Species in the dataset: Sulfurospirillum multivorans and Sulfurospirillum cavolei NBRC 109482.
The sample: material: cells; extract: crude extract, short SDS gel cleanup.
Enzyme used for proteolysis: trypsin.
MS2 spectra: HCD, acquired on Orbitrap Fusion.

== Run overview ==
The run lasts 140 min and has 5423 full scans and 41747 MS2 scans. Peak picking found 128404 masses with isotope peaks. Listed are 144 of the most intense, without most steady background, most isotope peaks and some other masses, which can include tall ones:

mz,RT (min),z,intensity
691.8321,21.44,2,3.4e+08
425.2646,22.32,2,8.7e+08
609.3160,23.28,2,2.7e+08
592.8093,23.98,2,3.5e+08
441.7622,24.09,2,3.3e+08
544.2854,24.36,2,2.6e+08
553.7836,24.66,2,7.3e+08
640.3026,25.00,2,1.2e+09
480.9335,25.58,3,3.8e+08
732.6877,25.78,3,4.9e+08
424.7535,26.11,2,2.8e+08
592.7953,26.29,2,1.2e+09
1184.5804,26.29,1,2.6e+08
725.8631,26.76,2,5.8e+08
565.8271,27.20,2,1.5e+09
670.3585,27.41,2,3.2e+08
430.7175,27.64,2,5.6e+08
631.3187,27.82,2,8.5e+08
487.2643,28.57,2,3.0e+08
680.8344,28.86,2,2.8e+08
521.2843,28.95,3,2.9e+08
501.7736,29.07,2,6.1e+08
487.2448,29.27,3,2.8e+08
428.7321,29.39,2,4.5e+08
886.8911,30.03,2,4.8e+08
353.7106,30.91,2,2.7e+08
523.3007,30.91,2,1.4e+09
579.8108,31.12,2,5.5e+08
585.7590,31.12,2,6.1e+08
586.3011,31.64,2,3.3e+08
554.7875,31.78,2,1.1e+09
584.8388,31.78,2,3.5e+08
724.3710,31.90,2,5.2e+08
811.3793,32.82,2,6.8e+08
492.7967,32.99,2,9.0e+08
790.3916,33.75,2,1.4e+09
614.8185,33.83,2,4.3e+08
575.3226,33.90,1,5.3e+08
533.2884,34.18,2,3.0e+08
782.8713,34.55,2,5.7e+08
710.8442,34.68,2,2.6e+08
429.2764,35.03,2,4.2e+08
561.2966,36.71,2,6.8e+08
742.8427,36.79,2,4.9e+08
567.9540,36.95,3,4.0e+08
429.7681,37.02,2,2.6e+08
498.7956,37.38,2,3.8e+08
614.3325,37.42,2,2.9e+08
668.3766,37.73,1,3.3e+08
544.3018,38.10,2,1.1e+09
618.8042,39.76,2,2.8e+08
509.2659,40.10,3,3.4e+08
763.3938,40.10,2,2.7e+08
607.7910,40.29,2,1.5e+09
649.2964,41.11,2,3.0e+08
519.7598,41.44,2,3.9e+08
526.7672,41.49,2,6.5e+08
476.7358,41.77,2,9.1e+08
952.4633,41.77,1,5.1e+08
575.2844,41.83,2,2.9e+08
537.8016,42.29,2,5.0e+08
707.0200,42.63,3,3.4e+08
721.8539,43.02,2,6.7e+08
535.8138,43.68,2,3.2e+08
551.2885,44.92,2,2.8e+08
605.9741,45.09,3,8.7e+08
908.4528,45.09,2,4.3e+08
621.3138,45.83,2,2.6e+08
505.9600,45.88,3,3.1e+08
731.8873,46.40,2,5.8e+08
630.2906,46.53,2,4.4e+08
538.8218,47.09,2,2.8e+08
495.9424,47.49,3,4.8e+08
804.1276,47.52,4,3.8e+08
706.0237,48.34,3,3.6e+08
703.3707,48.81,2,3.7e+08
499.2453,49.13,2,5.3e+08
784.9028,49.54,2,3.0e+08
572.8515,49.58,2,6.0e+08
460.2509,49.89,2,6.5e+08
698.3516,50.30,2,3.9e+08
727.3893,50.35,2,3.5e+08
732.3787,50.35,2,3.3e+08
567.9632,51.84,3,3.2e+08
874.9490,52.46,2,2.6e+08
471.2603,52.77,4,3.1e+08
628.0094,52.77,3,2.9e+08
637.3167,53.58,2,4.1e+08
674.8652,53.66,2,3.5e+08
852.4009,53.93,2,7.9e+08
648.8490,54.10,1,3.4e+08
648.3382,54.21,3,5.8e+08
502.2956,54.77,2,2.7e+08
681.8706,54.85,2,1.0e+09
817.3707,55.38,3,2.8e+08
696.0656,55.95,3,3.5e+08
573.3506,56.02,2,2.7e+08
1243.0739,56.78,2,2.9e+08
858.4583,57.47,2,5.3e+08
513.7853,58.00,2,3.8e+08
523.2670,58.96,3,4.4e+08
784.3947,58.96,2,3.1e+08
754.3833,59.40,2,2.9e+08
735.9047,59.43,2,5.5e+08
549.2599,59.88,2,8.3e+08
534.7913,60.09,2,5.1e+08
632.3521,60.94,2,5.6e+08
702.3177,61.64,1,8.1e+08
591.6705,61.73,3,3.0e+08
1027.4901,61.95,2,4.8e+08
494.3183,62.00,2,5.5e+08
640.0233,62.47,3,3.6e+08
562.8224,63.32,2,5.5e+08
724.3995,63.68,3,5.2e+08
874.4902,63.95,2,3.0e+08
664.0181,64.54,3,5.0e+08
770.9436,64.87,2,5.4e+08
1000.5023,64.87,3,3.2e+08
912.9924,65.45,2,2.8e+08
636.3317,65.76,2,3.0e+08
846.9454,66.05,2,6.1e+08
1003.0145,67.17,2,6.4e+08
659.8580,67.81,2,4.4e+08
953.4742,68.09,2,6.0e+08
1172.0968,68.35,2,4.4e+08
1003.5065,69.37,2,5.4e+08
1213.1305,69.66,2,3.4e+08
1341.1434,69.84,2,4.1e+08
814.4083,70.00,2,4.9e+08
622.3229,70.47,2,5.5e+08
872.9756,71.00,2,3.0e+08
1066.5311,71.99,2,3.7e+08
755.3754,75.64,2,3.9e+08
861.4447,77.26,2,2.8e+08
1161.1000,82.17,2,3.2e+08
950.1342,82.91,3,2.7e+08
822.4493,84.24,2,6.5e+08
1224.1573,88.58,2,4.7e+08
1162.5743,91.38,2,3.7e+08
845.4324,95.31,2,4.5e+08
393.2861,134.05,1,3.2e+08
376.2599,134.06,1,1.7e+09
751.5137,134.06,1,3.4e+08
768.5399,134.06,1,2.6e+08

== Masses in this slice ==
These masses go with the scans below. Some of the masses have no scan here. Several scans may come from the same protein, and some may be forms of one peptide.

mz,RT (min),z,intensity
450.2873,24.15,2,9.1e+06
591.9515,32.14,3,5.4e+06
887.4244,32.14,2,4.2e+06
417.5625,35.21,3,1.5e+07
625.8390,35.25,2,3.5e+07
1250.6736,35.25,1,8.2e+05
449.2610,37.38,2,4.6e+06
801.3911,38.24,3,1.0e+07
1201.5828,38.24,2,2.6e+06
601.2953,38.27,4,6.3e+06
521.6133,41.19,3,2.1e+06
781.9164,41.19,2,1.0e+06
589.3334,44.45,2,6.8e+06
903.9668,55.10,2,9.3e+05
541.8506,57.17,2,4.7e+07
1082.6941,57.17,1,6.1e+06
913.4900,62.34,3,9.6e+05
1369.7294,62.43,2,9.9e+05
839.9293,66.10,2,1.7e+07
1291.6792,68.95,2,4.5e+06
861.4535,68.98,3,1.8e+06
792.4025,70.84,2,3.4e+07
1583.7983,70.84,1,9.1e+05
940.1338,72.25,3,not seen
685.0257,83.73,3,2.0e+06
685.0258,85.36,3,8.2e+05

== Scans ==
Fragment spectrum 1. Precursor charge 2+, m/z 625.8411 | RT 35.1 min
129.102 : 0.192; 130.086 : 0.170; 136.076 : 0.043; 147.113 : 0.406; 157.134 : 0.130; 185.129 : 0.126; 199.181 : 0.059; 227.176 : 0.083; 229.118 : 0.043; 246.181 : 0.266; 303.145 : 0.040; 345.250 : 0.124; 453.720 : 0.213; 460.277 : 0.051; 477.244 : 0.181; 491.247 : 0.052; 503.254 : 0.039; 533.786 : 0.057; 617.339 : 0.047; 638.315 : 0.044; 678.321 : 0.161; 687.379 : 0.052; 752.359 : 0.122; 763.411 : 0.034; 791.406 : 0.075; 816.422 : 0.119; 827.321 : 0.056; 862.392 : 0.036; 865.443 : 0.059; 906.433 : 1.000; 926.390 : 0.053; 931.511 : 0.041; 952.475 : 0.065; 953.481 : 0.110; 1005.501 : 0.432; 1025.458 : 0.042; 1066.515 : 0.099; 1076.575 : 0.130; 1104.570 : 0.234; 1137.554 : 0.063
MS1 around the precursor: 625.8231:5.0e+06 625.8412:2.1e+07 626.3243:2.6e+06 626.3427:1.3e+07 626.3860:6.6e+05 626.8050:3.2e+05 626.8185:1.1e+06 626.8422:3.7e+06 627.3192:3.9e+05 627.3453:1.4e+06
Proposed peptide: YRDGSVIDVVK - 99%
Peak assignments:
129.102 : 0.192 = y1-H2O; 130.086 : 0.170 = y1-NH3; 136.076 : 0.043 = imm Y; 147.113 : 0.406 = y1; 157.134 : 0.130 = none; 185.129 : 0.126 = none; 199.181 : 0.059 = none; 227.176 : 0.083 = none; 229.118 : 0.043 = internal-ID; 246.181 : 0.266 = y2; 303.145 : 0.040 = b2-NH3; 345.250 : 0.124 = y3; 453.720 : 0.213 = b8²⁺; 460.277 : 0.051 = y4; 477.244 : 0.181 = none; 491.247 : 0.052 = none; 503.254 : 0.039 = b9²⁺; 533.786 : 0.057 = none; 617.339 : 0.047 = none; 638.315 : 0.044 = none; 678.321 : 0.161 = b6; 687.379 : 0.052 = none; 752.359 : 0.122 = none; 763.411 : 0.034 = a7; 791.406 : 0.075 = b7; 816.422 : 0.119 = none; 827.321 : 0.056 = none; 862.392 : 0.036 = none; 865.443 : 0.059 = none; 906.433 : 1.000 = b8; 926.390 : 0.053 = none; 931.511 : 0.041 = y9; 952.475 : 0.065 = none; 953.481 : 0.110 = none; 1005.501 : 0.432 = b9; 1025.458 : 0.042 = none; 1066.515 : 0.099 = none; 1076.575 : 0.130 = a10; 1104.570 : 0.234 = b10; 1137.554 : 0.063 = none
Another precursor seems to contribute: IANSLNFSEQK, charge 2, m/z 625.82; its peaks: b2 (185.129), y4 (491.247), y5 (638.315), y6 (752.359), y7 (865.443), y8 (952.475), y9 (1066.515), y10 (1137.554)

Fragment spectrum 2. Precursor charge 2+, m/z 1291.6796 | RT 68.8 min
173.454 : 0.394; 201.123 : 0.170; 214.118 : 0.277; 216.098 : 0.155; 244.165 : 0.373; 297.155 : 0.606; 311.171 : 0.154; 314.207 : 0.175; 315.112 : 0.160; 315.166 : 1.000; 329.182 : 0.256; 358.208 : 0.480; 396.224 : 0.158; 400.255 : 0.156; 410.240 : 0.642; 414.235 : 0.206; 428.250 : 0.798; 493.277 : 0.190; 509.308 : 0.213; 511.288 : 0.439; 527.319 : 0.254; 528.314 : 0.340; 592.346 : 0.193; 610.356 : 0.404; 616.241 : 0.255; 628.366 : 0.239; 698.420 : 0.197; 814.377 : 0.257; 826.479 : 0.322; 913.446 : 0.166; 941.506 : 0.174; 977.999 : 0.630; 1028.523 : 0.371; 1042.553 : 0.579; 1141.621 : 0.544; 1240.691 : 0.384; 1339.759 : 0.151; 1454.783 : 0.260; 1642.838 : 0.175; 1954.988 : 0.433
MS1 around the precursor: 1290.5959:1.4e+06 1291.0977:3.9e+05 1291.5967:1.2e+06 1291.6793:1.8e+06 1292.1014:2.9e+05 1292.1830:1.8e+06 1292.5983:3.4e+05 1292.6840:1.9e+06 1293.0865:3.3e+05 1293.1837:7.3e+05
Proposed peptide: VNTIVTPGC(+57.02)SVDVVVTDQGIAVNPK - 99%
Peak assignments:
173.454 : 0.394 = none; 201.123 : 0.170 = internal-VT; 214.118 : 0.277 = b2; 216.098 : 0.155 = internal-NT; 244.165 : 0.373 = y2; 297.155 : 0.606 = b3-H2O; 311.171 : 0.154 = internal-VNP; 314.207 : 0.175 = internal-TIV; 315.112 : 0.160 = internal-PGC(+57.02); 315.166 : 1.000 = b3; 329.182 : 0.256 = internal-NTI; 358.208 : 0.480 = y3; 396.224 : 0.158 = none; 400.255 : 0.156 = a4; 410.240 : 0.642 = b4-H2O; 414.235 : 0.206 = none; 428.250 : 0.798 = b4; 493.277 : 0.190 = none; 509.308 : 0.213 = b5-H2O; 511.288 : 0.439 = y5-NH3; 527.319 : 0.254 = b5; 528.314 : 0.340 = y5; 592.346 : 0.193 = none; 610.356 : 0.404 = b6-H2O; 616.241 : 0.255 = internal-PGC(+57.02)SVD; 628.366 : 0.239 = b6; 698.420 : 0.197 = y7; 814.377 : 0.257 = none; 826.479 : 0.322 = y8; 913.446 : 0.166 = none; 941.506 : 0.174 = y9; 977.999 : 0.630 = y19²⁺; 1028.523 : 0.371 = y20²⁺; 1042.553 : 0.579 = y10; 1141.621 : 0.544 = y11; 1240.691 : 0.384 = y12; 1339.759 : 0.151 = y13; 1454.783 : 0.260 = y14; 1642.838 : 0.175 = none; 1954.988 : 0.433 = y19

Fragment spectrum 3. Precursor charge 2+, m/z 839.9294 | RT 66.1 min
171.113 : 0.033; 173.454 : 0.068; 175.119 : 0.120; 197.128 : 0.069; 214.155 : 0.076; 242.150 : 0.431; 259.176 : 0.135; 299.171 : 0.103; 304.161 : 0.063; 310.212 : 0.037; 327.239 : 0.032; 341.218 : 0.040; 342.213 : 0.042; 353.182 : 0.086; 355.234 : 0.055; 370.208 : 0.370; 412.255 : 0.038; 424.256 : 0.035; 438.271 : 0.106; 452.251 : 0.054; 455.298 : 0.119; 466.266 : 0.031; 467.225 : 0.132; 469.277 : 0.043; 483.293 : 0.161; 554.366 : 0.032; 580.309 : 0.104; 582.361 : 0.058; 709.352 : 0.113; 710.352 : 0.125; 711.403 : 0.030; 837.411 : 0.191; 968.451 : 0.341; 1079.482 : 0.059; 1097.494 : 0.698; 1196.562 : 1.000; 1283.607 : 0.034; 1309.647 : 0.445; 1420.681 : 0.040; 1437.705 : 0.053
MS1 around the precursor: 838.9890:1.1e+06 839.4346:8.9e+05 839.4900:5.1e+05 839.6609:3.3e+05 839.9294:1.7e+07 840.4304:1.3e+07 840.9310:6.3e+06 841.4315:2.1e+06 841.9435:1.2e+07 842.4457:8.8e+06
Proposed peptide: AGLQIVEMQELYER - 99%
Peak assignments:
171.113 : 0.033 = internal-GL; 173.454 : 0.068 = none; 175.119 : 0.120 = y1; 197.128 : 0.069 = none; 214.155 : 0.076 = a3; 242.150 : 0.431 = b3; 259.176 : 0.135 = none; 299.171 : 0.103 = internal-GLQ; 304.161 : 0.063 = y2; 310.212 : 0.037 = none; 327.239 : 0.032 = none; 341.218 : 0.040 = internal-QIV; 342.213 : 0.042 = a4; 353.182 : 0.086 = b4-NH3; 355.234 : 0.055 = internal-LQI; 370.208 : 0.370 = b4; 412.255 : 0.038 = internal-GLQI; 424.256 : 0.035 = none; 438.271 : 0.106 = none; 452.251 : 0.054 = none; 455.298 : 0.119 = a5; 466.266 : 0.031 = b5-NH3; 467.225 : 0.132 = y3; 469.277 : 0.043 = none; 483.293 : 0.161 = b5; 554.366 : 0.032 = a6; 580.309 : 0.104 = y4; 582.361 : 0.058 = b6; 709.352 : 0.113 = y5; 710.352 : 0.125 = y11-H2O²⁺; 711.403 : 0.030 = b7; 837.411 : 0.191 = y6; 968.451 : 0.341 = y7; 1079.482 : 0.059 = y8-H2O; 1097.494 : 0.698 = y8; 1196.562 : 1.000 = y9; 1283.607 : 0.034 = none; 1309.647 : 0.445 = y10; 1420.681 : 0.040 = y11-NH3; 1437.705 : 0.053 = y11

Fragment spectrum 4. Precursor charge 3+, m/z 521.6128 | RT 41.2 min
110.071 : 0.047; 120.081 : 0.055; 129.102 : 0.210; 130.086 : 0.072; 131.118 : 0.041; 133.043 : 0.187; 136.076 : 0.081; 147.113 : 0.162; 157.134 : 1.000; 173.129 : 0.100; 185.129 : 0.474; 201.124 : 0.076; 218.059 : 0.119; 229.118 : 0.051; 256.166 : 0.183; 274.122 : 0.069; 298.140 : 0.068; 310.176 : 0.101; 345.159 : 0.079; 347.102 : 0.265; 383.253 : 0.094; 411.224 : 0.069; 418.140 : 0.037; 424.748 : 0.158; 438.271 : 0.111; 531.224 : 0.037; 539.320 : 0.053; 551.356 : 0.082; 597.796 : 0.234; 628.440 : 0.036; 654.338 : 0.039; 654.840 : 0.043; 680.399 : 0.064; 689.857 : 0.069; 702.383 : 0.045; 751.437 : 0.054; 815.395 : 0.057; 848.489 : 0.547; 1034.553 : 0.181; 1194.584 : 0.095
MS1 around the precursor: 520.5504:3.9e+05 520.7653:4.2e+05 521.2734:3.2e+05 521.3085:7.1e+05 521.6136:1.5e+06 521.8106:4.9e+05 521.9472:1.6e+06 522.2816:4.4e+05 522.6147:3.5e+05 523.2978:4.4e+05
Proposed peptide: AIALC(+57.02)GEPAEIKYK - 99%
Peak assignments:
110.071 : 0.047 = none; 120.081 : 0.055 = none; 129.102 : 0.210 = y1-H2O; 130.086 : 0.072 = y1-NH3; 131.118 : 0.041 = none; 133.043 : 0.187 = imm C(cam); 136.076 : 0.081 = imm Y; 147.113 : 0.162 = y1; 157.134 : 1.000 = a2; 173.129 : 0.100 = none; 185.129 : 0.474 = b2; 201.124 : 0.076 = none; 218.059 : 0.119 = internal-C(+57.02)G; 229.118 : 0.051 = none; 256.166 : 0.183 = b3; 274.122 : 0.069 = internal-LC(+57.02); 298.140 : 0.068 = internal-EPA; 310.176 : 0.101 = y2; 345.159 : 0.079 = internal-ALC(+57.02); 347.102 : 0.265 = internal-C(+57.02)GE; 383.253 : 0.094 = none; 411.224 : 0.069 = internal-PAEI; 418.140 : 0.037 = none; 424.748 : 0.158 = y7²⁺; 438.271 : 0.111 = y3; 531.224 : 0.037 = none; 539.320 : 0.053 = internal-PAEIK; 551.356 : 0.082 = y4; 597.796 : 0.234 = y10²⁺; 628.440 : 0.036 = none; 654.338 : 0.039 = y11²⁺; 654.840 : 0.043 = y11²⁺ 13C; 680.399 : 0.064 = y5; 689.857 : 0.069 = y12²⁺; 702.383 : 0.045 = internal-PAEIKY; 751.437 : 0.054 = y6; 815.395 : 0.057 = none; 848.489 : 0.547 = y7; 1034.553 : 0.181 = y9; 1194.584 : 0.095 = y10

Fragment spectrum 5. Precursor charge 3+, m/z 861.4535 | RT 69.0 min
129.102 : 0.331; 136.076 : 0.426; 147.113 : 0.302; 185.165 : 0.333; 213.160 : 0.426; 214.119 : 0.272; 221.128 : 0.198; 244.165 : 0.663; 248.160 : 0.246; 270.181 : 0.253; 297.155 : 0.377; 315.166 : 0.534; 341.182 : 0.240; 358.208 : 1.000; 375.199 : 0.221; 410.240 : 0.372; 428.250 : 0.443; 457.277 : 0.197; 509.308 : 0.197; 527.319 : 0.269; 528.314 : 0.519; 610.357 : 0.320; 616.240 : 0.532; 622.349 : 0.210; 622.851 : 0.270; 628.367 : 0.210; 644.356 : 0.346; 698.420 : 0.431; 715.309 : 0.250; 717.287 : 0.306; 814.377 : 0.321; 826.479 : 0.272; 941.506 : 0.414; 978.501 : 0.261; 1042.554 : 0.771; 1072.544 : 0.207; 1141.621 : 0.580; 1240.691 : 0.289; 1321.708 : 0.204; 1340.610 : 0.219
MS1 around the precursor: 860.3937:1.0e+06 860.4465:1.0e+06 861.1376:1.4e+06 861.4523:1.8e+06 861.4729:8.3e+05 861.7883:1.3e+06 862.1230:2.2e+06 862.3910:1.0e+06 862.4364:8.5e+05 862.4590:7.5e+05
The same neutral mass as scan 2, in a different charge state and at about the same time. Shared peaks include that scan's y3, y5, y7, y8, y9, y10, y11 and y12.
Proposed peptide: VNTIVTPGC(+57.02)SVDVVVTDQGIAVNPK - 99%
Peak assignments:
129.102 : 0.331 = y1-H2O; 136.076 : 0.426 = none; 147.113 : 0.302 = y1; 185.165 : 0.333 = internal-IV-CO; 213.160 : 0.426 = internal-IV; 214.119 : 0.272 = b2; 221.128 : 0.198 = none; 244.165 : 0.663 = y2; 248.160 : 0.246 = none; 270.181 : 0.253 = none; 297.155 : 0.377 = b3-H2O; 315.166 : 0.534 = b3; 341.182 : 0.240 = y3-NH3; 358.208 : 1.000 = y3; 375.199 : 0.221 = none; 410.240 : 0.372 = b4-H2O; 428.250 : 0.443 = b4; 457.277 : 0.197 = y4; 509.308 : 0.197 = b5-H2O; 527.319 : 0.269 = b5; 528.314 : 0.519 = y5; 610.357 : 0.320 = b6-H2O; 616.240 : 0.532 = internal-PGC(+57.02)SVD; 622.349 : 0.210 = none; 622.851 : 0.270 = none; 628.367 : 0.210 = b6; 644.356 : 0.346 = none; 698.420 : 0.431 = y7; 715.309 : 0.250 = none; 717.287 : 0.306 = none; 814.377 : 0.321 = none; 826.479 : 0.272 = y8; 941.506 : 0.414 = y9; 978.501 : 0.261 = none; 1042.554 : 0.771 = y10; 1072.544 : 0.207 = none; 1141.621 : 0.580 = y11; 1240.691 : 0.289 = y12; 1321.708 : 0.204 = none; 1340.610 : 0.219 = none

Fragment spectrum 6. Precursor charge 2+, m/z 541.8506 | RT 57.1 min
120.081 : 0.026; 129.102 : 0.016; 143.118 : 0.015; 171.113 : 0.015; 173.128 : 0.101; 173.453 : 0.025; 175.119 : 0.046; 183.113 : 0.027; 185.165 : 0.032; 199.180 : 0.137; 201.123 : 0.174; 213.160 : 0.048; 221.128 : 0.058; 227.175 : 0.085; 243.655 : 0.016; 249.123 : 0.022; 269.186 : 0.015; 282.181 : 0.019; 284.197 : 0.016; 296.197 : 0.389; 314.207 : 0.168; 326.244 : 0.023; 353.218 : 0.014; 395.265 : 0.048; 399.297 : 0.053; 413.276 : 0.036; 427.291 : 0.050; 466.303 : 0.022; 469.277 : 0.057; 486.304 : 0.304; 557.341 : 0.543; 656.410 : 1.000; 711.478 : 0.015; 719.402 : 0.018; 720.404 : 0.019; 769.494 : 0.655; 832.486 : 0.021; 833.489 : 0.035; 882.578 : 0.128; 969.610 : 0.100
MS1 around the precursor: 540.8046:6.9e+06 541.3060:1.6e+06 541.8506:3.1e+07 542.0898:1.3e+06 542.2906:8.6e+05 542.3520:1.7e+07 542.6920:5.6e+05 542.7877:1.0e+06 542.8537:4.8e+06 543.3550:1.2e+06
Proposed peptide: LSIIVAPLTR - 99%
Peak assignments:
120.081 : 0.026 = none; 129.102 : 0.016 = none; 143.118 : 0.015 = internal-VA-CO; 171.113 : 0.015 = internal-VA; 173.128 : 0.101 = a2; 173.453 : 0.025 = none; 175.119 : 0.046 = y1; 183.113 : 0.027 = b2-H2O; 185.165 : 0.032 = internal-IV-CO; 199.180 : 0.137 = internal-II-CO; 201.123 : 0.174 = b2; 213.160 : 0.048 = internal-IV; 221.128 : 0.058 = none; 227.175 : 0.085 = internal-II; 243.655 : 0.016 = none; 249.123 : 0.022 = none; 269.186 : 0.015 = none; 282.181 : 0.019 = internal-APL; 284.197 : 0.016 = internal-IVA; 296.197 : 0.389 = b3-H2O; 314.207 : 0.168 = b3; 326.244 : 0.023 = internal-IIV; 353.218 : 0.014 = none; 395.265 : 0.048 = none; 399.297 : 0.053 = a4; 413.276 : 0.036 = internal-SIIV; 427.291 : 0.050 = b4; 466.303 : 0.022 = none; 469.277 : 0.057 = y4-NH3; 486.304 : 0.304 = y4; 557.341 : 0.543 = y5; 656.410 : 1.000 = y6; 711.478 : 0.015 = none; 719.402 : 0.018 = none; 720.404 : 0.019 = none; 769.494 : 0.655 = y7; 832.486 : 0.021 = none; 833.489 : 0.035 = none; 882.578 : 0.128 = y8; 969.610 : 0.100 = y9

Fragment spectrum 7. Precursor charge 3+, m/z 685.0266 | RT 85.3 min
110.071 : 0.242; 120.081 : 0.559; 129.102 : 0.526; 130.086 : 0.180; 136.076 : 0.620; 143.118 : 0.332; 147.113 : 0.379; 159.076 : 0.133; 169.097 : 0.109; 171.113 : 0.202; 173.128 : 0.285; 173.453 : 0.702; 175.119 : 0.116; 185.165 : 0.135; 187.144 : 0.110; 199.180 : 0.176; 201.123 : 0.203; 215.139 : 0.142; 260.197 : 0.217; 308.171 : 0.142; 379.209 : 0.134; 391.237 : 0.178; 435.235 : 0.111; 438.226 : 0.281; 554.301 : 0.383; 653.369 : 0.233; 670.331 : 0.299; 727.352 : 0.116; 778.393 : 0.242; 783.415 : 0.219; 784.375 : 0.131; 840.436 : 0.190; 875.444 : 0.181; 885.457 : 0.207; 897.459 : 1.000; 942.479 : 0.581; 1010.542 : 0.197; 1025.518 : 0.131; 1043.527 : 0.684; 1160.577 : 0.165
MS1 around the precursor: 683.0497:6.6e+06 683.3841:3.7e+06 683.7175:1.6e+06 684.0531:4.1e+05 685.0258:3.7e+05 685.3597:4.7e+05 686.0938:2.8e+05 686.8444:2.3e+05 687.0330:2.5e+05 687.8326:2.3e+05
Proposed peptide: GIHASFGLGGITGTMVYMLK - 99%
Peak assignments:
110.071 : 0.242 = imm H; 120.081 : 0.559 = imm F; 129.102 : 0.526 = y1-H2O; 130.086 : 0.180 = y1-NH3; 136.076 : 0.620 = imm Y; 143.118 : 0.332 = a2; 147.113 : 0.379 = y1; 159.076 : 0.133 = internal-AS; 169.097 : 0.109 = none; 171.113 : 0.202 = b2; 173.128 : 0.285 = none; 173.453 : 0.702 = none; 175.119 : 0.116 = none; 185.165 : 0.135 = none; 187.144 : 0.110 = internal-IT-CO; 199.180 : 0.176 = none; 201.123 : 0.203 = none; 215.139 : 0.142 = internal-IT; 260.197 : 0.217 = y2; 308.171 : 0.142 = b3; 379.209 : 0.134 = b4; 391.237 : 0.178 = y3; 435.235 : 0.111 = none; 438.226 : 0.281 = none; 554.301 : 0.383 = y4; 653.369 : 0.233 = y5; 670.331 : 0.299 = b7; 727.352 : 0.116 = none; 778.393 : 0.242 = none; 783.415 : 0.219 = b8; 784.375 : 0.131 = none; 840.436 : 0.190 = b9; 875.444 : 0.181 = none; 885.457 : 0.207 = y7; 897.459 : 1.000 = b10; 942.479 : 0.581 = y8; 1010.542 : 0.197 = b11; 1025.518 : 0.131 = y9-H2O; 1043.527 : 0.684 = y9; 1160.577 : 0.165 = none

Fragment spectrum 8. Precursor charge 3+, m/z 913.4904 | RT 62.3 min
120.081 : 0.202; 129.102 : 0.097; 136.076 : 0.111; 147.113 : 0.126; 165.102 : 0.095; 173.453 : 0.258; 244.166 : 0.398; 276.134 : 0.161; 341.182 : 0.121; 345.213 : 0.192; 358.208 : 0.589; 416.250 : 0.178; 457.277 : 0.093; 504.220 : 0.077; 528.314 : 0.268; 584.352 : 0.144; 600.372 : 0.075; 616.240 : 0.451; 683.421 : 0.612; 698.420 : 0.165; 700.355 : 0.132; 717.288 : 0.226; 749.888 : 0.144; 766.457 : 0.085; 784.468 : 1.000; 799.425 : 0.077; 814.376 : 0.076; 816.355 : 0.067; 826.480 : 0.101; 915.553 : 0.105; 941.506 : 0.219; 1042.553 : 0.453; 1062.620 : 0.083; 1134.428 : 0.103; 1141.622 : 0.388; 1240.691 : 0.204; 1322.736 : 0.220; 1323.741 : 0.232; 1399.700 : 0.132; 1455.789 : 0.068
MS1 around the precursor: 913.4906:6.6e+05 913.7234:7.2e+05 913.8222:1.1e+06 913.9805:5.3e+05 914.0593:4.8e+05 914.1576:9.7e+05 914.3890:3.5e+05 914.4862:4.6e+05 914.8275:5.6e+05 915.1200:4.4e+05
Compared with scan 2, this peptide measures about 156.10 Da heavier. Recurring here: scan 2's y3, y5, y7, y8, y9, y10, y11 and y12. Shifted by that mass: that scan's b4 to 584.352 (b5 here), b5 to 683.421 (b6 here), b6 to 784.468 (b7 here).
Proposed peptide: RVNTIVTPGC(+57.02)SVDVVVTDQGIAVNPK - 99%
Peak assignments:
120.081 : 0.202 = b2-NH3²⁺; 129.102 : 0.097 = y1-H2O; 136.076 : 0.111 = none; 147.113 : 0.126 = y1; 165.102 : 0.095 = none; 173.453 : 0.258 = none; 244.166 : 0.398 = y2; 276.134 : 0.161 = none; 341.182 : 0.121 = y3-NH3; 345.213 : 0.192 = none; 358.208 : 0.589 = y3; 416.250 : 0.178 = none; 457.277 : 0.093 = y4; 504.220 : 0.077 = none; 528.314 : 0.268 = y5; 584.352 : 0.144 = b5; 600.372 : 0.075 = none; 616.240 : 0.451 = internal-PGC(+57.02)SVD; 683.421 : 0.612 = b6; 698.420 : 0.165 = y7; 700.355 : 0.132 = b13²⁺; 717.288 : 0.226 = none; 749.888 : 0.144 = b14²⁺; 766.457 : 0.085 = b7-H2O; 784.468 : 1.000 = b7; 799.425 : 0.077 = b15²⁺; 814.376 : 0.076 = none; 816.355 : 0.067 = none; 826.480 : 0.101 = y8; 915.553 : 0.105 = none; 941.506 : 0.219 = y9; 1042.553 : 0.453 = y10; 1062.620 : 0.083 = none; 1134.428 : 0.103 = none; 1141.622 : 0.388 = y11; 1240.691 : 0.204 = y12; 1322.736 : 0.220 = y13-NH3; 1323.741 : 0.232 = y13-NH3 13C; 1399.700 : 0.132 = b13; 1455.789 : 0.068 = none

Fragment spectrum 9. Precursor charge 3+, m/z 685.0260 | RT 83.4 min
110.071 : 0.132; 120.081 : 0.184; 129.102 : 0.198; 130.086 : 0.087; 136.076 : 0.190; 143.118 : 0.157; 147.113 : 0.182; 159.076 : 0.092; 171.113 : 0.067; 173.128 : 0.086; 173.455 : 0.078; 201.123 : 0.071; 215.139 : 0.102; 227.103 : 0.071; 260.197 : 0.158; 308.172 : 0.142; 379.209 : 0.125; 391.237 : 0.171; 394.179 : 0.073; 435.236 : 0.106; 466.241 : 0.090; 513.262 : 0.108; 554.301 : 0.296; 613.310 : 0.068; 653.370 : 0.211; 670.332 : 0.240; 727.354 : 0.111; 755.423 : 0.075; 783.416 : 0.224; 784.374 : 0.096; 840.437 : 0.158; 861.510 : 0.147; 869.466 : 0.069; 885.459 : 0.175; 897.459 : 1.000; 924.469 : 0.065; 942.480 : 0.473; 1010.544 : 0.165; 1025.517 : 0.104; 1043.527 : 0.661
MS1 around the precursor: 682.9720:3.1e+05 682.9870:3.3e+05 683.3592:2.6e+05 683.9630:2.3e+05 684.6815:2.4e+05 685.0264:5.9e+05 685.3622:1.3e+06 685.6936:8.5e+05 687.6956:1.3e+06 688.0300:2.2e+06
The same precursor as scan 7, but 2 min earlier. The peaks in common include scan 7's y1, y2, y3, y4, y5, y7, y8 and y9.
Proposed peptide: GIHASFGLGGITGTMVYMLK - 99%
Peak assignments:
110.071 : 0.132 = imm H; 120.081 : 0.184 = imm F; 129.102 : 0.198 = y1-H2O; 130.086 : 0.087 = y1-NH3; 136.076 : 0.190 = imm Y; 143.118 : 0.157 = a2; 147.113 : 0.182 = y1; 159.076 : 0.092 = internal-AS; 171.113 : 0.067 = b2; 173.128 : 0.086 = none; 173.455 : 0.078 = none; 201.123 : 0.071 = none; 215.139 : 0.102 = internal-IT; 227.103 : 0.071 = none; 260.197 : 0.158 = y2; 308.172 : 0.142 = b3; 379.209 : 0.125 = b4; 391.237 : 0.171 = y3; 394.179 : 0.073 = internal-MVY; 435.236 : 0.106 = none; 466.241 : 0.090 = b5; 513.262 : 0.108 = y9-H2O²⁺; 554.301 : 0.296 = y4; 613.310 : 0.068 = b6; 653.370 : 0.211 = y5; 670.332 : 0.240 = b7; 727.354 : 0.111 = none; 755.423 : 0.075 = a8; 783.416 : 0.224 = b8; 784.374 : 0.096 = none; 840.437 : 0.158 = b9; 861.510 : 0.147 = none; 869.466 : 0.069 = a10; 885.459 : 0.175 = y7; 897.459 : 1.000 = b10; 924.469 : 0.065 = y8-H2O; 942.480 : 0.473 = y8; 1010.544 : 0.165 = b11; 1025.517 : 0.104 = y9-H2O; 1043.527 : 0.661 = y9

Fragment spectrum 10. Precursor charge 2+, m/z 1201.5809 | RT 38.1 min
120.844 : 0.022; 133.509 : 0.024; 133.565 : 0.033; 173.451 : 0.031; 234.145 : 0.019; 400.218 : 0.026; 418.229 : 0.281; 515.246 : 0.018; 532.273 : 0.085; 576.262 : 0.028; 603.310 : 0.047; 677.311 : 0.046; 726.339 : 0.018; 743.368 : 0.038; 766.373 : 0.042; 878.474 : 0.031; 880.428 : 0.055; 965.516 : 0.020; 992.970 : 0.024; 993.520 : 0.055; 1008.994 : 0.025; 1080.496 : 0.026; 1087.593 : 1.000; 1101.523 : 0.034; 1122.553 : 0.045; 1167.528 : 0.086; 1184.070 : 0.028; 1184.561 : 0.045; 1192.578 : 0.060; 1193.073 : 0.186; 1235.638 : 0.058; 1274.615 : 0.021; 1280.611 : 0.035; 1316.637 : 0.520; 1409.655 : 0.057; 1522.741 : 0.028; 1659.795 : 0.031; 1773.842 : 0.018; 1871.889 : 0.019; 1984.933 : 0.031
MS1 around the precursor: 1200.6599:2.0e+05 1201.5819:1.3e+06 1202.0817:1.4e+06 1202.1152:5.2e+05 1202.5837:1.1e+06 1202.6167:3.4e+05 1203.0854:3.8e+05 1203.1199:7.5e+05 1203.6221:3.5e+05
Proposed peptide: SLGENKNHIEISANEYANPSSK - 99%
Peak assignments:
120.844 : 0.022 = none; 133.509 : 0.024 = none; 133.565 : 0.033 = none; 173.451 : 0.031 = none; 234.145 : 0.019 = y2; 400.218 : 0.026 = y4-H2O; 418.229 : 0.281 = y4; 515.246 : 0.018 = y5-NH3; 532.273 : 0.085 = y5; 576.262 : 0.028 = none; 603.310 : 0.047 = y6; 677.311 : 0.046 = none; 726.339 : 0.018 = b7-NH3; 743.368 : 0.038 = b7; 766.373 : 0.042 = y7; 878.474 : 0.031 = none; 880.428 : 0.055 = b8; 965.516 : 0.020 = a9; 992.970 : 0.024 = b18²⁺; 993.520 : 0.055 = b9; 1008.994 : 0.025 = none; 1080.496 : 0.026 = y10; 1087.593 : 1.000 = none; 1101.523 : 0.034 = y20²⁺; 1122.553 : 0.045 = b10; 1167.528 : 0.086 = y11; 1184.070 : 0.028 = none; 1184.561 : 0.045 = none; 1192.578 : 0.060 = p-H2O²⁺; 1193.073 : 0.186 = p-NH3²⁺; 1235.638 : 0.058 = b11; 1274.615 : 0.021 = none; 1280.611 : 0.035 = y12; 1316.637 : 0.520 = none; 1409.655 : 0.057 = y13; 1522.741 : 0.028 = y14; 1659.795 : 0.031 = y15; 1773.842 : 0.018 = y16; 1871.889 : 0.019 = none; 1984.933 : 0.031 = b18

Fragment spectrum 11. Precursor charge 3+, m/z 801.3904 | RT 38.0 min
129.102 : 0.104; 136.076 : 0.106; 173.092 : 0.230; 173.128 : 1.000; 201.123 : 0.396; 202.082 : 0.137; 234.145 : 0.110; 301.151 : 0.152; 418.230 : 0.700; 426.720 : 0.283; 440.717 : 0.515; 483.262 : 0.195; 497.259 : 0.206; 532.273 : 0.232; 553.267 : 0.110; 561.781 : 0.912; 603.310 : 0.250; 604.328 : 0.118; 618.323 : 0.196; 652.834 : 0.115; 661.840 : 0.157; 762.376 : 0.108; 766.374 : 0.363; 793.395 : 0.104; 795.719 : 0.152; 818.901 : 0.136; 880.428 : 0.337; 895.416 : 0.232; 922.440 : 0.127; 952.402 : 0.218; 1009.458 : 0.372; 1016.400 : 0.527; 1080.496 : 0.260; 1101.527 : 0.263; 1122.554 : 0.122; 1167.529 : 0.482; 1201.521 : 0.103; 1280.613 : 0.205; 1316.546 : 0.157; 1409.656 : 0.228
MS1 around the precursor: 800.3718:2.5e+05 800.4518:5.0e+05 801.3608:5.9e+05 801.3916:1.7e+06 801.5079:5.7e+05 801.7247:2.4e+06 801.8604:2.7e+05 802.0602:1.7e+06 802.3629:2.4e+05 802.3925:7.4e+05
The same neutral mass as scan 10, at another charge and at about the same time. Recurring here: that scan's y5, y6, y7, y10, y11, y12, y13 and y20²⁺.
Proposed peptide: SLGENKNHIEISANEYANPSSK - 99%
Peak assignments:
129.102 : 0.104 = y1-H2O; 136.076 : 0.106 = imm Y; 173.092 : 0.230 = none; 173.128 : 1.000 = a2; 201.123 : 0.396 = b2; 202.082 : 0.137 = none; 234.145 : 0.110 = y2; 301.151 : 0.152 = none; 418.230 : 0.700 = y4; 426.720 : 0.283 = none; 440.717 : 0.515 = b8²⁺; 483.262 : 0.195 = none; 497.259 : 0.206 = b9²⁺; 532.273 : 0.232 = y5; 553.267 : 0.110 = b10-NH3²⁺; 561.781 : 0.912 = b10²⁺; 603.310 : 0.250 = y6; 604.328 : 0.118 = none; 618.323 : 0.196 = b11²⁺; 652.834 : 0.115 = b12-H2O²⁺; 661.840 : 0.157 = b12²⁺; 762.376 : 0.108 = none; 766.374 : 0.363 = y7; 793.395 : 0.104 = none; 795.719 : 0.152 = p-NH3³⁺; 818.901 : 0.136 = b15²⁺; 880.428 : 0.337 = b8; 895.416 : 0.232 = y8; 922.440 : 0.127 = none; 952.402 : 0.218 = none; 1009.458 : 0.372 = y9; 1016.400 : 0.527 = none; 1080.496 : 0.260 = y10; 1101.527 : 0.263 = y20²⁺; 1122.554 : 0.122 = b10; 1167.529 : 0.482 = y11; 1201.521 : 0.103 = none; 1280.613 : 0.205 = y12; 1316.546 : 0.157 = none; 1409.656 : 0.228 = y13

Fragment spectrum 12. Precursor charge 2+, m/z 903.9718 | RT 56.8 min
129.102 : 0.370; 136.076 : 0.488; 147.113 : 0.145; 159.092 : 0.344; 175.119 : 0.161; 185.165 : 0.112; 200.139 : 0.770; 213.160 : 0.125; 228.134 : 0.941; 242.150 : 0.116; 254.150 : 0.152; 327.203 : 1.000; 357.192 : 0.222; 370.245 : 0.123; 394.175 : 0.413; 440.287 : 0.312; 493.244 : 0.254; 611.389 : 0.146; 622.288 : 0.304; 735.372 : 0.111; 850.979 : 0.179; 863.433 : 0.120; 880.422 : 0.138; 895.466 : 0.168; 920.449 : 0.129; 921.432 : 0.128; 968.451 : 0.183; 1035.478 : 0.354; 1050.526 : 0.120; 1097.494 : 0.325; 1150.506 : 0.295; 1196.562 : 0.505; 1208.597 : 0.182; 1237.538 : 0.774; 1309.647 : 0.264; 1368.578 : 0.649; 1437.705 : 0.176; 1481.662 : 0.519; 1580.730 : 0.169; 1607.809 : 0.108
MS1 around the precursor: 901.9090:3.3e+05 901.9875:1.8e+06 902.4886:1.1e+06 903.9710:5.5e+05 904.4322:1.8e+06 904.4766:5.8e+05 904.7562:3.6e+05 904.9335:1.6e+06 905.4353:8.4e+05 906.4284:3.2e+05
Compared with scan 3, this peptide measures about 128.08 Da heavier. Shared peaks include scan 3's y1, y7, y8, y9, y10 and y11. Shifted by that mass: that scan's b3 to 370.245 (b4 here), b5 to 611.389 (b6 here).
Proposed peptide: KAGLQIVEMQELYER - 99%
Peak assignments:
129.102 : 0.370 = none; 136.076 : 0.488 = imm Y; 147.113 : 0.145 = none; 159.092 : 0.344 = none; 175.119 : 0.161 = y1; 185.165 : 0.112 = none; 200.139 : 0.770 = b2; 213.160 : 0.125 = none; 228.134 : 0.941 = none; 242.150 : 0.116 = internal-AGL; 254.150 : 0.152 = none; 327.203 : 1.000 = none; 357.192 : 0.222 = none; 370.245 : 0.123 = b4; 394.175 : 0.413 = none; 440.287 : 0.312 = none; 493.244 : 0.254 = none; 611.389 : 0.146 = b6; 622.288 : 0.304 = none; 735.372 : 0.111 = none; 850.979 : 0.179 = none; 863.433 : 0.120 = none; 880.422 : 0.138 = none; 895.466 : 0.168 = p-NH3²⁺; 920.449 : 0.129 = none; 921.432 : 0.128 = none; 968.451 : 0.183 = y7; 1035.478 : 0.354 = none; 1050.526 : 0.120 = none; 1097.494 : 0.325 = y8; 1150.506 : 0.295 = none; 1196.562 : 0.505 = y9; 1208.597 : 0.182 = none; 1237.538 : 0.774 = none; 1309.647 : 0.264 = y10; 1368.578 : 0.649 = none; 1437.705 : 0.176 = y11; 1481.662 : 0.519 = none; 1580.730 : 0.169 = none; 1607.809 : 0.108 = y13
Another precursor seems to contribute: NIVLMSDGDQIEVC(+57.02)SK, charge 2, m/z 904.43; its peaks: y1 (147.113), b2 (228.134), b3 (327.203), y3 (394.175), b4 (440.287), y4 (493.244), y5 (622.288), y6 (735.372), y7 (863.433), y9 (1035.478), y10 (1150.506), y11 (1237.538), y12 (1368.578), y13 (1481.662), y14 (1580.730)

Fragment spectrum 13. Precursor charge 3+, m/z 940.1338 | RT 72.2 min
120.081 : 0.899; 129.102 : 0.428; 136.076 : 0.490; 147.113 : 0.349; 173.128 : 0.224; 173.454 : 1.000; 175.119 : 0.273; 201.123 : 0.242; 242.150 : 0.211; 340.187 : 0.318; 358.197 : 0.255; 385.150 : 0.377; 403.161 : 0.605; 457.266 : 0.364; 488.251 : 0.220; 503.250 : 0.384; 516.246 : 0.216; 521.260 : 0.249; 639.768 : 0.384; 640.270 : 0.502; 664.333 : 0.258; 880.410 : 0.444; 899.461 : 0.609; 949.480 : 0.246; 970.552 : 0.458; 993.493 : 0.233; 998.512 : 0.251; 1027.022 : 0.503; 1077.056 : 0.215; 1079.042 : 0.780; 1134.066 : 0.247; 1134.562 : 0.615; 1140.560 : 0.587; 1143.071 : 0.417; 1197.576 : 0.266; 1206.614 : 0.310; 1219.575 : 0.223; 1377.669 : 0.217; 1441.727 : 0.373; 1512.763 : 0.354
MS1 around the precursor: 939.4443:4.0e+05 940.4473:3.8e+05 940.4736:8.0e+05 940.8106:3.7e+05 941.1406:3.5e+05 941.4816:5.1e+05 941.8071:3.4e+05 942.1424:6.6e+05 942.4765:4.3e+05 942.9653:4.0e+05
Proposed peptide: EGFSIQTGTGGASLATTVFLSEKMEEK - 90%
Peak assignments:
120.081 : 0.899 = imm F; 129.102 : 0.428 = y1-H2O; 136.076 : 0.490 = none; 147.113 : 0.349 = y1; 173.128 : 0.224 = internal-SI-CO; 173.454 : 1.000 = none; 175.119 : 0.273 = none; 201.123 : 0.242 = internal-SI; 242.150 : 0.211 = internal-IQ; 340.187 : 0.318 = none; 358.197 : 0.255 = none; 385.150 : 0.377 = none; 403.161 : 0.605 = b4-H2O; 457.266 : 0.364 = none; 488.251 : 0.220 = none; 503.250 : 0.384 = none; 516.246 : 0.216 = b5-H2O; 521.260 : 0.249 = none; 639.768 : 0.384 = none; 640.270 : 0.502 = none; 664.333 : 0.258 = y5; 880.410 : 0.444 = y7; 899.461 : 0.609 = none; 949.480 : 0.246 = y18²⁺; 970.552 : 0.458 = none; 993.493 : 0.233 = y8; 998.512 : 0.251 = none; 1027.022 : 0.503 = none; 1077.056 : 0.215 = none; 1079.042 : 0.780 = y21²⁺; 1134.066 : 0.247 = y22-H2O²⁺; 1134.562 : 0.615 = y22-NH3²⁺; 1140.560 : 0.587 = y9; 1143.071 : 0.417 = y22²⁺; 1197.576 : 0.266 = none; 1206.614 : 0.310 = none; 1219.575 : 0.223 = none; 1377.669 : 0.217 = b15; 1441.727 : 0.373 = y12; 1512.763 : 0.354 = y13

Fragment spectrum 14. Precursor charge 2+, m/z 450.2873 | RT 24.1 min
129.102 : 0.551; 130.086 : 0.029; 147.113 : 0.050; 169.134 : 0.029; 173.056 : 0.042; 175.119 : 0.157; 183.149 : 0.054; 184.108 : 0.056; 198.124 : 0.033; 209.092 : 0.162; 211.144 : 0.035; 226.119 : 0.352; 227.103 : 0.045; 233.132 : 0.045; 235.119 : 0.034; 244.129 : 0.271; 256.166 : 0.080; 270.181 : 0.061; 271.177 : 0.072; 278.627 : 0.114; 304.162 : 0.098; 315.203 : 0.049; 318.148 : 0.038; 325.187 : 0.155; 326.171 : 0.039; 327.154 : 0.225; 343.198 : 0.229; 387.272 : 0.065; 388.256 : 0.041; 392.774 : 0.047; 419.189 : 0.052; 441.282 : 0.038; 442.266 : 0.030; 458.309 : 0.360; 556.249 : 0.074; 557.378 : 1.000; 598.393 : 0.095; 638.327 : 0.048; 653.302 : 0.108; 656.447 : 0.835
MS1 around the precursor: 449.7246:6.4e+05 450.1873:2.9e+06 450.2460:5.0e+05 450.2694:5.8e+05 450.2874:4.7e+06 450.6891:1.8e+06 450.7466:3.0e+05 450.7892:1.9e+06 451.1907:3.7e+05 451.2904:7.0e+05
Proposed peptide: DKVVAVIR - 99%
Peak assignments:
129.102 : 0.551 = none; 130.086 : 0.029 = none; 147.113 : 0.050 = none; 169.134 : 0.029 = none; 173.056 : 0.042 = none; 175.119 : 0.157 = y1; 183.149 : 0.054 = none; 184.108 : 0.056 = none; 198.124 : 0.033 = none; 209.092 : 0.162 = none; 211.144 : 0.035 = none; 226.119 : 0.352 = b2-H2O; 227.103 : 0.045 = b2-NH3; 233.132 : 0.045 = none; 235.119 : 0.034 = none; 244.129 : 0.271 = b2; 256.166 : 0.080 = none; 270.181 : 0.061 = internal-VVA; 271.177 : 0.072 = y2-NH3; 278.627 : 0.114 = none; 304.162 : 0.098 = none; 315.203 : 0.049 = a3; 318.148 : 0.038 = none; 325.187 : 0.155 = b3-H2O; 326.171 : 0.039 = b3-NH3; 327.154 : 0.225 = none; 343.198 : 0.229 = b3; 387.272 : 0.065 = y3; 388.256 : 0.041 = none; 392.774 : 0.047 = y7²⁺; 419.189 : 0.052 = none; 441.282 : 0.038 = p-H2O²⁺; 442.266 : 0.030 = b4; 458.309 : 0.360 = y4; 556.249 : 0.074 = none; 557.378 : 1.000 = y5; 598.393 : 0.095 = none; 638.327 : 0.048 = none; 653.302 : 0.108 = none; 656.447 : 0.835 = y6

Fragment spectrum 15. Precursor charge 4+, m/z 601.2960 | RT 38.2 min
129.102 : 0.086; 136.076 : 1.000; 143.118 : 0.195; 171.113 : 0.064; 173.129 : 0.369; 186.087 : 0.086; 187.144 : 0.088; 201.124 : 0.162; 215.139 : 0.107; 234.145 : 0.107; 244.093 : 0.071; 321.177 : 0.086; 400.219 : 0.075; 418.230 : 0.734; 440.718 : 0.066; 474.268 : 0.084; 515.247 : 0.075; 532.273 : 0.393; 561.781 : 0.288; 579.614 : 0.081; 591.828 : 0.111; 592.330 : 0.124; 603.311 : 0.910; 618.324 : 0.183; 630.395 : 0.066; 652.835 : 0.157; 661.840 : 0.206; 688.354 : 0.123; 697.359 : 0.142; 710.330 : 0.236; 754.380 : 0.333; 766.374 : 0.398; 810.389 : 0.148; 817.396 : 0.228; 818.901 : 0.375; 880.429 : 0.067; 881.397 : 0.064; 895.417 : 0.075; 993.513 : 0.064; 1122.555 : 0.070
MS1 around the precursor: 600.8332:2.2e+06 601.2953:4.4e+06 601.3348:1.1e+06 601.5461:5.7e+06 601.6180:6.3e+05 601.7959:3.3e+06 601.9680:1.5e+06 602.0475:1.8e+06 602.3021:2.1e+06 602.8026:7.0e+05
Same neutral mass as scan 11, in a different charge state and at about the same time. Shared peaks include that scan's b12²⁺, b15²⁺, y2, y4, y5, y6, y7 and y8.
Proposed peptide: SLGENKNHIEISANEYANPSSK - 99%
Peak assignments:
129.102 : 0.086 = y1-H2O; 136.076 : 1.000 = imm Y; 143.118 : 0.195 = internal-LG-CO; 171.113 : 0.064 = internal-LG; 173.129 : 0.369 = a2; 186.087 : 0.086 = internal-AN; 187.144 : 0.088 = none; 201.124 : 0.162 = b2; 215.139 : 0.107 = none; 234.145 : 0.107 = y2; 244.093 : 0.071 = internal-EN; 321.177 : 0.086 = y3; 400.219 : 0.075 = y4-H2O; 418.230 : 0.734 = y4; 440.718 : 0.066 = b8²⁺; 474.268 : 0.084 = none; 515.247 : 0.075 = y5-NH3; 532.273 : 0.393 = y5; 561.781 : 0.288 = b10²⁺; 579.614 : 0.081 = none; 591.828 : 0.111 = none; 592.330 : 0.124 = none; 603.311 : 0.910 = y6; 618.324 : 0.183 = b11²⁺; 630.395 : 0.066 = none; 652.835 : 0.157 = b12-H2O²⁺; 661.840 : 0.206 = b12²⁺; 688.354 : 0.123 = b13-H2O²⁺; 697.359 : 0.142 = b13²⁺; 710.330 : 0.236 = none; 754.380 : 0.333 = b14²⁺; 766.374 : 0.398 = y7; 810.389 : 0.148 = b15-NH3²⁺; 817.396 : 0.228 = none; 818.901 : 0.375 = b15²⁺; 880.429 : 0.067 = b8; 881.397 : 0.064 = none; 895.417 : 0.075 = y8; 993.513 : 0.064 = b9; 1122.555 : 0.070 = b10

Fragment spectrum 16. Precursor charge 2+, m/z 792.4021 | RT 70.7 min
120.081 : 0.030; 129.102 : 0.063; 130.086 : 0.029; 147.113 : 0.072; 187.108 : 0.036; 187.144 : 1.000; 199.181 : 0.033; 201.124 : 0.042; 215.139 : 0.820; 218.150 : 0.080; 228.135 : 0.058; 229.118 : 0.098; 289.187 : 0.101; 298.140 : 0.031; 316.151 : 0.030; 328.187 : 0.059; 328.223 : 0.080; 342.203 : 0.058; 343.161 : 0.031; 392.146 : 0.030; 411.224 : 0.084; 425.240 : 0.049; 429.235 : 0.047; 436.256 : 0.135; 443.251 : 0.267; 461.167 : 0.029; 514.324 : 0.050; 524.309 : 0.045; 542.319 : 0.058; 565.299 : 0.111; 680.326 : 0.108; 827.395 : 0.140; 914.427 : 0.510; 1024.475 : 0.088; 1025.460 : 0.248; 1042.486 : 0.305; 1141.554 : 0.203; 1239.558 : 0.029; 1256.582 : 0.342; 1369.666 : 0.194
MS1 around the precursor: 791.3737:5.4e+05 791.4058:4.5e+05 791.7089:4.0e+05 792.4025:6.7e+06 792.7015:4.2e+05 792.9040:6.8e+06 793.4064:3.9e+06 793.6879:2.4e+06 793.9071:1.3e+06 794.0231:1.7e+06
Proposed peptide: TLLDVQSFDEFAAK - 99%
Peak assignments:
120.081 : 0.030 = imm F; 129.102 : 0.063 = y1-H2O; 130.086 : 0.029 = y1-NH3; 147.113 : 0.072 = y1; 187.108 : 0.036 = none; 187.144 : 1.000 = a2; 199.181 : 0.033 = none; 201.124 : 0.042 = y2-NH3; 215.139 : 0.820 = b2; 218.150 : 0.080 = y2; 228.135 : 0.058 = internal-VQ; 229.118 : 0.098 = internal-LD; 289.187 : 0.101 = y3; 298.140 : 0.031 = none; 316.151 : 0.030 = none; 328.187 : 0.059 = internal-LDV; 328.223 : 0.080 = b3; 342.203 : 0.058 = internal-LLD; 343.161 : 0.031 = internal-DVQ; 392.146 : 0.030 = internal-FDE; 411.224 : 0.084 = none; 425.240 : 0.049 = b4-H2O; 429.235 : 0.047 = none; 436.256 : 0.135 = y4; 443.251 : 0.267 = b4; 461.167 : 0.029 = none; 514.324 : 0.050 = a5; 524.309 : 0.045 = b5-H2O; 542.319 : 0.058 = b5; 565.299 : 0.111 = y5; 680.326 : 0.108 = y6; 827.395 : 0.140 = y7; 914.427 : 0.510 = y8; 1024.475 : 0.088 = y9-H2O; 1025.460 : 0.248 = y9-NH3; 1042.486 : 0.305 = y9; 1141.554 : 0.203 = y10; 1239.558 : 0.029 = y11-NH3; 1256.582 : 0.342 = y11; 1369.666 : 0.194 = y12

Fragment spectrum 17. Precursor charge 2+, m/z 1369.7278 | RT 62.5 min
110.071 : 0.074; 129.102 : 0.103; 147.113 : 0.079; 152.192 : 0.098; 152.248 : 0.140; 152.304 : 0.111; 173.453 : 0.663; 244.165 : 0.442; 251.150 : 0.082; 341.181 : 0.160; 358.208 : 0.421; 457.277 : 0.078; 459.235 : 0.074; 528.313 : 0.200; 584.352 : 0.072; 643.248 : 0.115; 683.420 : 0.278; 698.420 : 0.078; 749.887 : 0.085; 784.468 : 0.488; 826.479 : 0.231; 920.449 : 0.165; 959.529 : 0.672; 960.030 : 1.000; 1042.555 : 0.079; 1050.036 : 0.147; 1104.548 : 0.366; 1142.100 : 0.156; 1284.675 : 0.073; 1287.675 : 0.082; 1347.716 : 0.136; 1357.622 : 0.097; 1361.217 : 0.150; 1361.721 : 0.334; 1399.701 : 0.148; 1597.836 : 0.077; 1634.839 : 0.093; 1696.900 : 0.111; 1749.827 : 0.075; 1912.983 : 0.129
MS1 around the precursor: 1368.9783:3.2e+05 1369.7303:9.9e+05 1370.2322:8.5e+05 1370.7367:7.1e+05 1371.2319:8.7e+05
Same neutral mass as scan 8, at another charge and at about the same time. The peaks in common include scan 8's y1, y2, y3, y4, y5, y7, y8 and y10.
Proposed peptide: RVNTIVTPGC(+57.02)SVDVVVTDQGIAVNPK - 99%
Peak assignments:
110.071 : 0.074 = none; 129.102 : 0.103 = y1-H2O; 147.113 : 0.079 = y1; 152.192 : 0.098 = none; 152.248 : 0.140 = none; 152.304 : 0.111 = none; 173.453 : 0.663 = none; 244.165 : 0.442 = y2; 251.150 : 0.082 = none; 341.181 : 0.160 = y3-NH3; 358.208 : 0.421 = y3; 457.277 : 0.078 = y4; 459.235 : 0.074 = none; 528.313 : 0.200 = y5; 584.352 : 0.072 = b5; 643.248 : 0.115 = none; 683.420 : 0.278 = b6; 698.420 : 0.078 = y7; 749.887 : 0.085 = b14²⁺; 784.468 : 0.488 = b7; 826.479 : 0.231 = y8; 920.449 : 0.165 = none; 959.529 : 0.672 = none; 960.030 : 1.000 = none; 1042.555 : 0.079 = y10; 1050.036 : 0.147 = none; 1104.548 : 0.366 = none; 1142.100 : 0.156 = none; 1284.675 : 0.073 = b12; 1287.675 : 0.082 = b25-H2O²⁺; 1347.716 : 0.136 = none; 1357.622 : 0.097 = none; 1361.217 : 0.150 = p-NH3²⁺; 1361.721 : 0.334 = p-NH3²⁺ 13C; 1399.701 : 0.148 = b13; 1597.836 : 0.077 = b15; 1634.839 : 0.093 = none; 1696.900 : 0.111 = b16; 1749.827 : 0.075 = none; 1912.983 : 0.129 = b18

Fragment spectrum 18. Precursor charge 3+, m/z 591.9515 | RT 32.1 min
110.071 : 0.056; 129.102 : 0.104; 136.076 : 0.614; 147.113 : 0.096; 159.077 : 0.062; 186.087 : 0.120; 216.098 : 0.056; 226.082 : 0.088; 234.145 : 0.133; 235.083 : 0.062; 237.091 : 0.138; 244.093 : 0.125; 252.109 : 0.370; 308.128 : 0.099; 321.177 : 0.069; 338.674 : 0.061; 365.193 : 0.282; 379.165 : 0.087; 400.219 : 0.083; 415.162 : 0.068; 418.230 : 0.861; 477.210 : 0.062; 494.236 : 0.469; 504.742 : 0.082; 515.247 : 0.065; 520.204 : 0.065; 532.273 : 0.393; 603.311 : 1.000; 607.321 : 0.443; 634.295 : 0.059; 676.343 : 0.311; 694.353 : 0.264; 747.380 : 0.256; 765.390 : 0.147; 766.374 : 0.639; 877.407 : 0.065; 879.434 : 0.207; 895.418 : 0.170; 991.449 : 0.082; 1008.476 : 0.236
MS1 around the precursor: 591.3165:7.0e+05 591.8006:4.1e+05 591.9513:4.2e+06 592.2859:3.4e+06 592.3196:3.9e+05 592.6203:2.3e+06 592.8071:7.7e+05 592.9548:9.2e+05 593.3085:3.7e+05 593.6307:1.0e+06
Compared with scan 10, the neutral mass is about 628.31 Da lighter. The peaks in common include that scan's y2, y4, y5, y6 and y7. Moved by the same mass: that scan's b8 to 252.109 (b2 here), b10 to 494.236 (b4 here), b11 to 607.321 (b5 here).
Proposed peptide: NHIEISANEYANPSSK - 99%
Peak assignments:
110.071 : 0.056 = imm H; 129.102 : 0.104 = y1-H2O; 136.076 : 0.614 = imm Y; 147.113 : 0.096 = y1; 159.077 : 0.062 = internal-SA; 186.087 : 0.120 = internal-AN; 216.098 : 0.056 = internal-NE-CO; 226.082 : 0.088 = internal-NE-H2O; 234.145 : 0.133 = y2; 235.083 : 0.062 = b2-NH3; 237.091 : 0.138 = none; 244.093 : 0.125 = internal-NE; 252.109 : 0.370 = b2; 308.128 : 0.099 = none; 321.177 : 0.069 = y3; 338.674 : 0.061 = b6-H2O²⁺; 365.193 : 0.282 = b3; 379.165 : 0.087 = none; 400.219 : 0.083 = y4-H2O; 415.162 : 0.068 = none; 418.230 : 0.861 = y4; 477.210 : 0.062 = b4-NH3; 494.236 : 0.469 = b4; 504.742 : 0.082 = b9²⁺; 515.247 : 0.065 = y5-NH3; 520.204 : 0.065 = none; 532.273 : 0.393 = y5; 603.311 : 1.000 = y6; 607.321 : 0.443 = b5; 634.295 : 0.059 = none; 676.343 : 0.311 = b6-H2O; 694.353 : 0.264 = b6; 747.380 : 0.256 = b7-H2O; 765.390 : 0.147 = b7; 766.374 : 0.639 = y7; 877.407 : 0.065 = y8-H2O; 879.434 : 0.207 = b8; 895.418 : 0.170 = y8; 991.449 : 0.082 = b9-NH3; 1008.476 : 0.236 = b9

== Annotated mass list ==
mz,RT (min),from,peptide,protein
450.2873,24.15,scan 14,DKVVAVIR,citF
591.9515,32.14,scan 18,NHIEISANEYANPSSK,citF
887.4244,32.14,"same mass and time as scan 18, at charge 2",NHIEISANEYANPSSK,citF
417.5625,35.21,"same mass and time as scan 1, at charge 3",YRDGSVIDVVK,citF
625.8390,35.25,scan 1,YRDGSVIDVVK,citF
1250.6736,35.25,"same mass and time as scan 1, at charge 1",YRDGSVIDVVK,citF
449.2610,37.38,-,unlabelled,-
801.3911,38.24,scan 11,SLGENKNHIEISANEYANPSSK,citF
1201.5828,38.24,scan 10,SLGENKNHIEISANEYANPSSK,citF
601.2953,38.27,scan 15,SLGENKNHIEISANEYANPSSK,citF
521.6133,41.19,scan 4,AIALC(+57.02)GEPAEIKYK,citF
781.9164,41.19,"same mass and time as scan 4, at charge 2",AIALC(+57.02)GEPAEIKYK,citF
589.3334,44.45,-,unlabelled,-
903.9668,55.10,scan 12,KAGLQIVEMQELYER,citF
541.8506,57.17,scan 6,LSIIVAPLTR,citF
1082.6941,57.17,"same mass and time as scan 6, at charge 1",LSIIVAPLTR,citF
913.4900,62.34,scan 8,RVNTIVTPGC(+57.02)SVDVVVTDQGIAVNPK,citF
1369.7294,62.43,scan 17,RVNTIVTPGC(+57.02)SVDVVVTDQGIAVNPK,citF
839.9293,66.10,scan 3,AGLQIVEMQELYER,citF
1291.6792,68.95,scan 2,VNTIVTPGC(+57.02)SVDVVVTDQGIAVNPK,citF
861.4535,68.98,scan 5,VNTIVTPGC(+57.02)SVDVVVTDQGIAVNPK,citF
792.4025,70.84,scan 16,TLLDVQSFDEFAAK,citF
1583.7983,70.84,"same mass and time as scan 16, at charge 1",TLLDVQSFDEFAAK,citF
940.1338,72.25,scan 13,EGFSIQTGTGGASLATTVFLSEKMEEK,citF
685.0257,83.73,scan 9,GIHASFGLGGITGTMVYMLK,citF
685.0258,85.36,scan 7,GIHASFGLGGITGTMVYMLK,citF

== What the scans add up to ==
- Scans 1, 2, 3, 4, 5, 6, 7, 8, 9, 10, 11, 12, 13, 14, 15, 16, 17 and 18: 13 peptides of Citrate lyase alpha chain (citF, A0AA86DYS8). These scans cover residues 260-306, 312-347, 396-405, 414-439 and 449-496 of its 499 residues.